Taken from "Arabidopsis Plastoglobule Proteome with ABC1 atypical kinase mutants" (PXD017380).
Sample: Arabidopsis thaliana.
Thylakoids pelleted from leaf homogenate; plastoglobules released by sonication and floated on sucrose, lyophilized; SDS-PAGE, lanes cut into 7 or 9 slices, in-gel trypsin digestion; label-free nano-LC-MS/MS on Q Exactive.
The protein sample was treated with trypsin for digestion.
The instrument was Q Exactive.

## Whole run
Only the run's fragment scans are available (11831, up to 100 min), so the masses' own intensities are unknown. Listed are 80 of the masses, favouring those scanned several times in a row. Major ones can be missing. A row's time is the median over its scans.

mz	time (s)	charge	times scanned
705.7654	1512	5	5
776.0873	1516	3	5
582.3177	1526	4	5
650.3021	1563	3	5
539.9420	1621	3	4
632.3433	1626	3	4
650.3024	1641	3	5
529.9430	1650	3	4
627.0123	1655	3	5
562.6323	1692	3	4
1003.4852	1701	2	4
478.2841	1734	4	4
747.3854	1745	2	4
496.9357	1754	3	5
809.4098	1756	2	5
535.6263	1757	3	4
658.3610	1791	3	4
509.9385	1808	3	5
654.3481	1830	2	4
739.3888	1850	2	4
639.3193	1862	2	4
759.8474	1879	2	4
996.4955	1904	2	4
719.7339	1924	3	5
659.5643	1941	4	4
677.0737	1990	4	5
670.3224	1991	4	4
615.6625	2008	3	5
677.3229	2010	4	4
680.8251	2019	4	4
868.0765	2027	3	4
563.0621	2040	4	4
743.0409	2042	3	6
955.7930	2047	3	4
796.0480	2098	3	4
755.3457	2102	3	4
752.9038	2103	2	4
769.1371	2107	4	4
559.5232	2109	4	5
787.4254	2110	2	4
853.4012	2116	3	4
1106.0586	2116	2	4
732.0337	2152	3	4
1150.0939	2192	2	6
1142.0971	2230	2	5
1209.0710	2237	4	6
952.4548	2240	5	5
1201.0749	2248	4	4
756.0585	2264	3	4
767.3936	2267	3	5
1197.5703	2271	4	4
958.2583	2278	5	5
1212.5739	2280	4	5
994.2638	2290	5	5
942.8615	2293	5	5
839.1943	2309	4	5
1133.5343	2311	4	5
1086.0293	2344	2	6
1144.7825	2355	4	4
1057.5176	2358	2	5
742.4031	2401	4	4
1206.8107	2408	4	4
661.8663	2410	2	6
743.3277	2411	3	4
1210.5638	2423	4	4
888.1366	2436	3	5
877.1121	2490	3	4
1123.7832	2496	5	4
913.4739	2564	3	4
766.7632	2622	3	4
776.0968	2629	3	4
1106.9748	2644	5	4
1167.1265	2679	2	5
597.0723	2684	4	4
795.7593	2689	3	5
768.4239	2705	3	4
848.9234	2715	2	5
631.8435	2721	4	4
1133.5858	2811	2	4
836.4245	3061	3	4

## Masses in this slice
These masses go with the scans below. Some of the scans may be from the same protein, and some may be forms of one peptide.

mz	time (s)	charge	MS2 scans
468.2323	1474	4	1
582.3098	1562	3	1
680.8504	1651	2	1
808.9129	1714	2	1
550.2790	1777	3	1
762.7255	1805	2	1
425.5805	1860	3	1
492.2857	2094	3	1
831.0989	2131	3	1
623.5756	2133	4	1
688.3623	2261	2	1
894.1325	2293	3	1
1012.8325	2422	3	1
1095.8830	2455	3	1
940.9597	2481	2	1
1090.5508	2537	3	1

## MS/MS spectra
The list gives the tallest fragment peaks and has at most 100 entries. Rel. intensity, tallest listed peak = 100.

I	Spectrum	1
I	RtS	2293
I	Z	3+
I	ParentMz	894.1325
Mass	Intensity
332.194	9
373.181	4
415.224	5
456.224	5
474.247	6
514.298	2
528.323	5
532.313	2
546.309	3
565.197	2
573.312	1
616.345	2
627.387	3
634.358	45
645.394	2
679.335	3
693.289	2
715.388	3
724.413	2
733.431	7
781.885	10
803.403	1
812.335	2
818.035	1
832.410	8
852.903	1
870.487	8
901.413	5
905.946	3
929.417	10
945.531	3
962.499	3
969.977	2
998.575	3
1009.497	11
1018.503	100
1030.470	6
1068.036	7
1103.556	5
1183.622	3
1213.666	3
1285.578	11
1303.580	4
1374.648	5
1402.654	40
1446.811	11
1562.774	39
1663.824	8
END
Ranked matches:
* TILFAVPGAFTPTC(triox)SQKHVPGFVSK, uncertain, 40%
* anything else, uncertain, 60%
Peaks accounted for: b5-H2O+ at 528.323; int. PTC(triox)SQ at 565.197; y6-H2O+ at 616.345; b6-H2O+ at 627.387; y6+ at 634.358; b6+ at 645.394; int. PTC(triox)SQK at 693.289; y7+ at 733.431; y14++ at 781.885; y15++ at 832.410; y8+ at 870.487; b17++ at 905.946; y18++ at 969.977; y9+ at 998.575; y19-H2O++ at 1009.497; y19++ at 1018.503; y20++ at 1068.036; y21++ at 1103.556; y11+ at 1213.666; y14+ at 1562.774; y15+ at 1663.824

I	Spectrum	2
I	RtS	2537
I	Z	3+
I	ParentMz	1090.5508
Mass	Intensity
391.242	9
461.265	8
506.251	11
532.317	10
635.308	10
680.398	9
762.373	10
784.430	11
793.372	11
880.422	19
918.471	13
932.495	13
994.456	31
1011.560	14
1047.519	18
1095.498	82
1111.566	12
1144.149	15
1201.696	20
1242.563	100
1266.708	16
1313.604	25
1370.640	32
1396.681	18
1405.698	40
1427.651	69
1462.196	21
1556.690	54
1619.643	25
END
Ranked matches:
* YAILADDGVVKVLNLEEGGAFTNSSAEDMLK, probable, 90%
Peaks accounted for: y3+ at 391.242; b5+ at 532.317; y5+ at 635.308; b7+ at 762.373; b15-NH3++ at 784.430; y7+ at 793.372; y8+ at 880.422; b9+ at 918.471; y9+ at 994.456; y10+ at 1095.498; y11+ at 1242.563; y12+ at 1313.604; y13+ at 1370.640; y27-NH3++ at 1396.681; y14+ at 1427.651; y15+ at 1556.690

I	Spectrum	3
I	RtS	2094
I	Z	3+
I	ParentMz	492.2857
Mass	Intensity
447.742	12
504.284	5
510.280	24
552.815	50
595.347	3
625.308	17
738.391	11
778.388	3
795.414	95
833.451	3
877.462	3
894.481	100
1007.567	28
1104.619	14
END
Ranked matches:
* SLGIPLVGLDTHPR, secure, 99%
Peaks accounted for: y8++ at 447.742; y9++ at 504.284; y4+ at 510.280; y10++ at 552.815; int. PLVGLD at 595.347; y5+ at 625.308; y6+ at 738.391; y7-NH3+ at 778.388; y7+ at 795.414; y8-NH3+ at 877.462; y8+ at 894.481; y9+ at 1007.567; y10+ at 1104.619

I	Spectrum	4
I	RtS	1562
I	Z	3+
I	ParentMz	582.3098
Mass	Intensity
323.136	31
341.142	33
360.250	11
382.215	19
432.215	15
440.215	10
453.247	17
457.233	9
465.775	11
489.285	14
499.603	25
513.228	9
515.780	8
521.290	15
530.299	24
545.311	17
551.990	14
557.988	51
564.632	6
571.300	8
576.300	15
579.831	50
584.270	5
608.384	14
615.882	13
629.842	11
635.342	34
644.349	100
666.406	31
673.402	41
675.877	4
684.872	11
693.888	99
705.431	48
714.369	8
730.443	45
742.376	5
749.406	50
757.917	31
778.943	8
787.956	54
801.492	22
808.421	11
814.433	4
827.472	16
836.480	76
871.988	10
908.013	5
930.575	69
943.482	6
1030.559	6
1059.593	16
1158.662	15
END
Ranked matches:
* ETQVEVEEKLAEGRK, secure, 99%
Peaks accounted for: b3-H2O+ at 341.142; b4-H2O+ at 440.215; int. VEVE at 457.233; y8++ at 465.775; y4+ at 489.285; y9-H2O++ at 521.290; y9++ at 530.299; prec-H2O+++ at 576.300; y10++ at 579.831; y11-H2O++ at 635.342; y11++ at 644.349; y6+ at 673.402; y12-H2O++ at 684.872; y12++ at 693.888; y13-NH3++ at 749.406; y13++ at 757.917; y7+ at 801.492; y14++ at 808.421; y9+ at 1059.593; y10+ at 1158.662

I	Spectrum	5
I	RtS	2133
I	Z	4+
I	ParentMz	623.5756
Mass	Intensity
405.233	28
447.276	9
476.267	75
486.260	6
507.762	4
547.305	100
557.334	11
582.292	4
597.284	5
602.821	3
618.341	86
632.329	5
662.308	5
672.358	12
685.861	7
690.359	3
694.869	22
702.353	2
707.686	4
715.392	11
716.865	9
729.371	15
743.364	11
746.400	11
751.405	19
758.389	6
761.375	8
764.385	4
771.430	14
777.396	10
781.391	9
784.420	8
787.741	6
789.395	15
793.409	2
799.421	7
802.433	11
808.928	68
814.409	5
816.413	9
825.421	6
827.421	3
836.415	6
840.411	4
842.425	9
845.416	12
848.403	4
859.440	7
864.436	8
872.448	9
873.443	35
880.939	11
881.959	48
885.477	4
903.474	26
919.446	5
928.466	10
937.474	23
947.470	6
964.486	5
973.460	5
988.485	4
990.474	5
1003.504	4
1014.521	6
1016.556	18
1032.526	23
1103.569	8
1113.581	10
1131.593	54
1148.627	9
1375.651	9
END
Ranked matches:
* LASVKDTSTEVKELDEQAAAVMR, secure, 99%
Peaks accounted for: y3+ at 405.233; y4+ at 476.267; int. EVKE at 486.260; b10-H2O++ at 507.762; y5+ at 547.305; y6+ at 618.341; b13-H2O++ at 685.861; b13++ at 694.869; y19+++ at 707.686; b7+ at 715.392; b21+++ at 729.371; y7+ at 746.400; b14++ at 751.405; b8-H2O+ at 784.420; y22+++ at 793.409; b8+ at 802.433; b15++ at 808.928; y15-H2O++ at 836.415; y15++ at 845.416; b16-H2O++ at 864.436; b16++ at 873.443; b9-H2O+ at 885.477; b9+ at 903.474; b17-H2O++ at 928.466; b17++ at 937.474; b18-NH3++ at 964.486; y9-NH3+ at 973.460; y18-NH3++ at 988.485; y9+ at 990.474; b10-H2O+ at 1014.521; b10+ at 1032.526; y10+ at 1103.569; b11-H2O+ at 1113.581; b11+ at 1131.593

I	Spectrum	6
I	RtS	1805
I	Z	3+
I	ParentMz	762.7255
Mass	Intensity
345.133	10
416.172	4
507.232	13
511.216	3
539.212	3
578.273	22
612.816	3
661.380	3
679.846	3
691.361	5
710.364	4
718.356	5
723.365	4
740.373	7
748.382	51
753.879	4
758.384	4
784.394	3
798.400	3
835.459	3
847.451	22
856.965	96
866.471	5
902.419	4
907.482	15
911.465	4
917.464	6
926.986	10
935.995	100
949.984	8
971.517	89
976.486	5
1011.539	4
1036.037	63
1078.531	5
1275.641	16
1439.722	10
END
Ranked matches:
* TNEAGTPLRAPTTEVGLATAC(cam)R, secure, 99%
Peaks accounted for: b4+ at 416.172; y4+ at 507.232; y5+ at 578.273; y6+ at 691.361; y7+ at 748.382; b8+ at 784.394; b16++ at 798.400; y8+ at 847.451; y16++ at 856.965; y17++ at 907.482; y18-H2O++ at 926.986; y18++ at 935.995; y19++ at 971.517; y9+ at 976.486; b10+ at 1011.539; y20++ at 1036.037; y12+ at 1275.641; b14+ at 1439.722

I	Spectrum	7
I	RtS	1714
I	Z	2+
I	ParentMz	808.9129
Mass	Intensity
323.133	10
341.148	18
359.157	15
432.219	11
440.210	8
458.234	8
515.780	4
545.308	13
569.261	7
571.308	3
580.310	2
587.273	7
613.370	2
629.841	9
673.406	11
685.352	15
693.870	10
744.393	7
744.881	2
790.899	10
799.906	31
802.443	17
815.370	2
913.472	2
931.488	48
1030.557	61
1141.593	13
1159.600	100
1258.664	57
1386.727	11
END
Compared with scan 4, the neutral mass is about 128.10 Da lighter. Moved by the same mass, divided by the ion's charge: scan 4's y6+ to 545.308 (y5+ here), y7+ to 673.406 (y6+ here), y9+ to 931.488 (y8+ here), y10+ to 1030.557 (y9+ here), y10++ to 515.780 (y9++ here).
Ranked matches:
* ETQVEVEEKLAEGR, secure, 99%
Peaks accounted for: b3-H2O+ at 341.148; b3+ at 359.157; y4+ at 432.219; b4-H2O+ at 440.210; y9++ at 515.780; y5+ at 545.308; b5-H2O+ at 569.261; y10++ at 580.310; b5+ at 587.273; y11++ at 629.841; y6+ at 673.406; y12-NH3++ at 685.352; y12++ at 693.870; y13++ at 744.393; prec-H2O++ at 799.906; y7+ at 802.443; b7+ at 815.370; y8-H2O+ at 913.472; y8+ at 931.488; y9+ at 1030.557; y10-H2O+ at 1141.593; y10+ at 1159.600; y11+ at 1258.664; y12+ at 1386.727

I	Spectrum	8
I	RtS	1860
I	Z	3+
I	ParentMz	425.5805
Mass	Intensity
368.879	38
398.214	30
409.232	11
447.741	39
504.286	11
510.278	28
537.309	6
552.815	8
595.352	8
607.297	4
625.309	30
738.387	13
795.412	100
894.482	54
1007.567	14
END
Against scan 3, the neutral mass is about 200.12 Da lighter. Shared peaks include that scan's y5+, y6+, y7+, y8+, y8++, y9+, y9++ and y10++.
Ranked matches:
* GIPLVGLDTHPR, secure, 99%
Peaks accounted for: y10+++ at 368.879; y7++ at 398.214; y3+ at 409.232; y8++ at 447.741; y9++ at 504.286; y4+ at 510.278; y10++ at 552.815; int. PLVGLD at 595.352; y5-H2O+ at 607.297; y5+ at 625.309; y6+ at 738.387; y7+ at 795.412; y8+ at 894.482; y9+ at 1007.567

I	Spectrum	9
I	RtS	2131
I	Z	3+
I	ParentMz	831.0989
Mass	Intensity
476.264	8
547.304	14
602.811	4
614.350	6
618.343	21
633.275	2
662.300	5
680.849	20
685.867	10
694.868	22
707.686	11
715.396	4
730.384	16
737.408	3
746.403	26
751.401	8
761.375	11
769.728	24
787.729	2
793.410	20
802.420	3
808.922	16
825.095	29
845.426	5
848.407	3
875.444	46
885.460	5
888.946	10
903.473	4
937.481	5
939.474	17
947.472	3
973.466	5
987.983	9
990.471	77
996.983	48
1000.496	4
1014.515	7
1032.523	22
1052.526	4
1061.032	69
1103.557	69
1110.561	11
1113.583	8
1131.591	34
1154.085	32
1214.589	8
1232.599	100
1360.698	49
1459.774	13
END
The same neutral mass as scan 5, in a different charge state and at about the same time. Shared peaks include scan 5's b17++, y4+, y5+, y6+, y7+, y9+, y10+ and y15++.
Ranked matches:
* LASVKDTSTEVKELDEQAAAVMR, secure, 99%
Peaks accounted for: y4+ at 476.264; y5+ at 547.304; b6+ at 614.350; y6+ at 618.343; y12++ at 680.849; b13-H2O++ at 685.867; b13++ at 694.868; b7+ at 715.396; y13++ at 730.384; y7+ at 746.403; b14++ at 751.401; y21+++ at 769.728; b8+ at 802.420; b15++ at 808.922; prec-H2O+++ at 825.095; y15++ at 845.426; y8+ at 875.444; b9-H2O+ at 885.460; y16++ at 888.946; b9+ at 903.473; b17++ at 937.481; y17++ at 939.474; y18-H2O++ at 987.983; y9+ at 990.471; y18++ at 996.983; b10-H2O+ at 1014.515; b10+ at 1032.523; y19-NH3++ at 1052.526; y19++ at 1061.032; y10+ at 1103.557; y20++ at 1110.561; b11-H2O+ at 1113.583; b11+ at 1131.591; y21++ at 1154.085; y11-H2O+ at 1214.589; y11+ at 1232.599; y12+ at 1360.698; y13+ at 1459.774

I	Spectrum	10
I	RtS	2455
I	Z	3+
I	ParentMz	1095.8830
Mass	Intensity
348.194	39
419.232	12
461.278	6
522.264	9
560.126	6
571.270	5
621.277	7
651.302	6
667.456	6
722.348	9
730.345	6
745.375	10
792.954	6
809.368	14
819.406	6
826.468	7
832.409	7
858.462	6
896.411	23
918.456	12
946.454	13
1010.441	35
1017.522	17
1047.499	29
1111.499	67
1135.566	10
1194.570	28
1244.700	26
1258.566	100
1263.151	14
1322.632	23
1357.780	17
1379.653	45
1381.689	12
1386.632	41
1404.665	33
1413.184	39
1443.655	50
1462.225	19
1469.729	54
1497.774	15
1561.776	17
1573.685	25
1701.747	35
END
Against scan 2, the neutral mass is about 16.00 Da heavier. Recurring here: scan 2's b9+. Moved by the same mass: scan 2's y5+ to 651.302, y7+ to 809.368, y8+ to 896.411, y9+ to 1010.441, y10+ to 1111.499.
Ranked matches:
* YAILADDGVVKVLNLEEGGAFTNSSAEDM(ox)LK, secure, 99%
Peaks accounted for: b3+ at 348.194; b4+ at 461.278; y4+ at 522.264; y11-NH3++ at 621.277; y5+ at 651.302; y6+ at 722.348; y7-CH4SO+ at 745.375; b15++ at 792.954; y7+ at 809.368; y8-CH4SO+ at 832.409; y8+ at 896.411; b9+ at 918.456; y9-CH4SO+ at 946.454; y9+ at 1010.441; b10+ at 1017.522; y10-CH4SO+ at 1047.499; y10+ at 1111.499; y11-CH4SO+ at 1194.570; b12+ at 1244.700; y11+ at 1258.566; y13-CH4SO+ at 1322.632; b13+ at 1357.780; y14-CH4SO+ at 1379.653; y13+ at 1386.632; y27-NH3++ at 1404.665; y27++ at 1413.184; y14+ at 1443.655; y28++ at 1469.729; y30++ at 1561.776; y16+ at 1701.747

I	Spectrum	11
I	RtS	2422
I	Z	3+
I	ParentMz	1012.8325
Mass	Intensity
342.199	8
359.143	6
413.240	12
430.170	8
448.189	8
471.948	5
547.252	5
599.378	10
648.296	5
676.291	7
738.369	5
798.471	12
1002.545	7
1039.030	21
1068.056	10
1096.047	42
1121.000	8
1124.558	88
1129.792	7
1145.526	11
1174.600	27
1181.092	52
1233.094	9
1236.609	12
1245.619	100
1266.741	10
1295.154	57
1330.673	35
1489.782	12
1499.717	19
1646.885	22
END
Ranked matches:
* SSMAAVEIGGGPWFGTWKGDTSNTPELLK, probable, 90%
Peaks accounted for: y6-NH3++ at 342.199; b4-H2O+ at 359.143; int. AVEI at 413.240; b5-H2O+ at 430.170; b5+ at 448.189; b6+ at 547.252; y5+ at 599.378; b7+ at 676.291; y9+ at 1002.545; y18++ at 1039.030; y20++ at 1096.047; y21++ at 1124.558; y11+ at 1174.600; y22++ at 1181.092; y23-H2O++ at 1236.609; y23++ at 1245.619; y24++ at 1295.154; y25++ at 1330.673

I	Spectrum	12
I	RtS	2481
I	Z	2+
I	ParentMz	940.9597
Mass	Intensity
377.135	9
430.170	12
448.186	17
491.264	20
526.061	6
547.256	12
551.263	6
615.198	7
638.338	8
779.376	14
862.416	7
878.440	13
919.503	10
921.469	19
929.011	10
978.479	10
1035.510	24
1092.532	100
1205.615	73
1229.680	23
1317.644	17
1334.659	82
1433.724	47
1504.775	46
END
Ranked matches:
* SSMAAVEIGGGPWFGTWK, secure, 99%
Peaks accounted for: b5+ at 448.186; y4+ at 491.264; b6+ at 547.256; y5+ at 638.338; y7+ at 921.469; y8+ at 978.479; y9+ at 1035.510; y10+ at 1092.532; y11+ at 1205.615; y12-NH3+ at 1317.644; y12+ at 1334.659; y13+ at 1433.724; y14+ at 1504.775

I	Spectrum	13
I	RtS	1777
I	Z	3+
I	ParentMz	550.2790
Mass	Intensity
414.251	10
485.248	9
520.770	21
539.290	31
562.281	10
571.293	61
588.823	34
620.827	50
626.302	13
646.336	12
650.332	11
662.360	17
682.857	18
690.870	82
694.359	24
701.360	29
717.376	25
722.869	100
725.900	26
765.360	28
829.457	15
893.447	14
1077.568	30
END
Ranked matches:
* GFGFVTFKDEKAM(ox)R, secure, 99%
Peaks accounted for: y8++ at 520.770; y9-CH4SO++ at 539.290; y9-H2O++ at 562.281; y9++ at 571.293; y10-CH4SO++ at 588.823; y10++ at 620.827; y5+ at 650.332; y11-CH4SO++ at 662.360; y12-CH4SO++ at 690.870; y11++ at 694.359; y6-CH4SO+ at 701.360; y12++ at 722.869; y6+ at 765.360; y7-CH4SO+ at 829.457; y7+ at 893.447; y9-CH4SO+ at 1077.568

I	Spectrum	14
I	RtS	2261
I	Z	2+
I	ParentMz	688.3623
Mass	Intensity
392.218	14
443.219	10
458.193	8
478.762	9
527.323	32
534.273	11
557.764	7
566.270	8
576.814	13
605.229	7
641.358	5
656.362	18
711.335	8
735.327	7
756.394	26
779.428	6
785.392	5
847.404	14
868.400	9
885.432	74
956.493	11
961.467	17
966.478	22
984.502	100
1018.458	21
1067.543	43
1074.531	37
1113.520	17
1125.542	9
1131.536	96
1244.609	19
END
Ranked matches:
* KDLGINDEVM(ox)LL, secure, 99%
Peaks accounted for: y3+ at 392.218; b8++ at 443.219; b5+ at 527.323; b10-NH3++ at 557.764; b10++ at 566.270; b6+ at 641.358; prec-CH4SO++ at 656.362; b7+ at 756.394; b8-NH3+ at 868.400; b8+ at 885.432; b9-H2O+ at 966.478; b9+ at 984.502; b10-CH4SO+ at 1067.543; b10-H2O+ at 1113.520; b10+ at 1131.536; b11+ at 1244.609

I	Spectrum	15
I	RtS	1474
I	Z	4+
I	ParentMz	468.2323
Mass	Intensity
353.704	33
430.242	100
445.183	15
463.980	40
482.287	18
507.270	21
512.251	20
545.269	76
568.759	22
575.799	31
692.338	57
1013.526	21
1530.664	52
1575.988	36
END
Ranked matches:
* ELRTPHSGYHFDGTPR, probable, 90%
Peaks accounted for: y4+ at 430.242; int. HSGY at 445.183; prec-NH3++++ at 463.980; b9-H2O++ at 512.251; y5+ at 545.269; y10++ at 568.759; y6+ at 692.338

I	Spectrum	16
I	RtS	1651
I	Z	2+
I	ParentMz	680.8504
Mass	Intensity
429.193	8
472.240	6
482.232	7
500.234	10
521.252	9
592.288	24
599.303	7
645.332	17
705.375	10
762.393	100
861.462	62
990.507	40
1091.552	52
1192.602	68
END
Ranked matches:
* APTTEVGLATAC(cam)R(me), probable, 85%
* anything else, outside chance, 15%
Peaks accounted for: a5+ at 472.240; b5-H2O+ at 482.232; b5+ at 500.234; y4+ at 521.252; y5+ at 592.288; b6+ at 599.303; y12++ at 645.332; y6+ at 705.375; y7+ at 762.393; y8+ at 861.462; y9+ at 990.507; y10+ at 1091.552; y11+ at 1192.602

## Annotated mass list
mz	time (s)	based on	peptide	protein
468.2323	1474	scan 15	ELRTPHSGYHFDGTPR	VTE1
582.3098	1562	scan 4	ETQVEVEEKLAEGRK	PDE334
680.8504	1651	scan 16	APTTEVGLATAC(cam)R(me)	VTE1
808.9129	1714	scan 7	ETQVEVEEKLAEGR	PDE334
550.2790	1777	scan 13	GFGFVTFKDEKAM(ox)R	RBG8
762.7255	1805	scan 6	TNEAGTPLRAPTTEVGLATAC(cam)R	VTE1
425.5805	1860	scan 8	GIPLVGLDTHPR	RPI3
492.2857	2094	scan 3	SLGIPLVGLDTHPR	RPI3
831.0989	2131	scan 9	LASVKDTSTEVKELDEQAAAVMR	PDE334
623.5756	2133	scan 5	LASVKDTSTEVKELDEQAAAVMR	PDE334
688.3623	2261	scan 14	KDLGINDEVM(ox)LL	PRXIIE
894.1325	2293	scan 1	TILFAVPGAFTPTC(triox)SQKHVPGFVSK (only a guess)	PRXIIE, if the peptide is right
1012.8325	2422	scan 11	SSMAAVEIGGGPWFGTWKGDTSNTPELLK	VTE1
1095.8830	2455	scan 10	YAILADDGVVKVLNLEEGGAFTNSSAEDM(ox)LK	PRXIIE
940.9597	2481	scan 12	SSMAAVEIGGGPWFGTWK	VTE1
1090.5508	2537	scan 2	YAILADDGVVKVLNLEEGGAFTNSSAEDMLK	PRXIIE

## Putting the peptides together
- Scans 2, 10 and 14: 2 peptides of Peroxiredoxin-2E, chloroplastic (PRXIIE, Q949U7). These scans cover residues 160-171 and 202-232 of its 234 residues. Scan 1 may belong here too.
- Scans 3 and 8: 2 peptides of Probable ribose-5-phosphate isomerase 3, chloroplastic (RPI3, Q9S726). These scans cover residues 108-121 of its 276 residues.
- Scans 4, 5, 7 and 9: 3 peptides of AT4g32260/F10M6_100 (PDE334, Q42139). These scans cover residues 125-147 and 163-177 of its 219 residues.
- Scans 6, 11, 12, 15 and 16: 5 peptides of Tocopherol cyclase, chloroplastic (VTE1, Q94FY7). These scans cover residues 74-89, 386-407 and 436-464 of its 488 residues.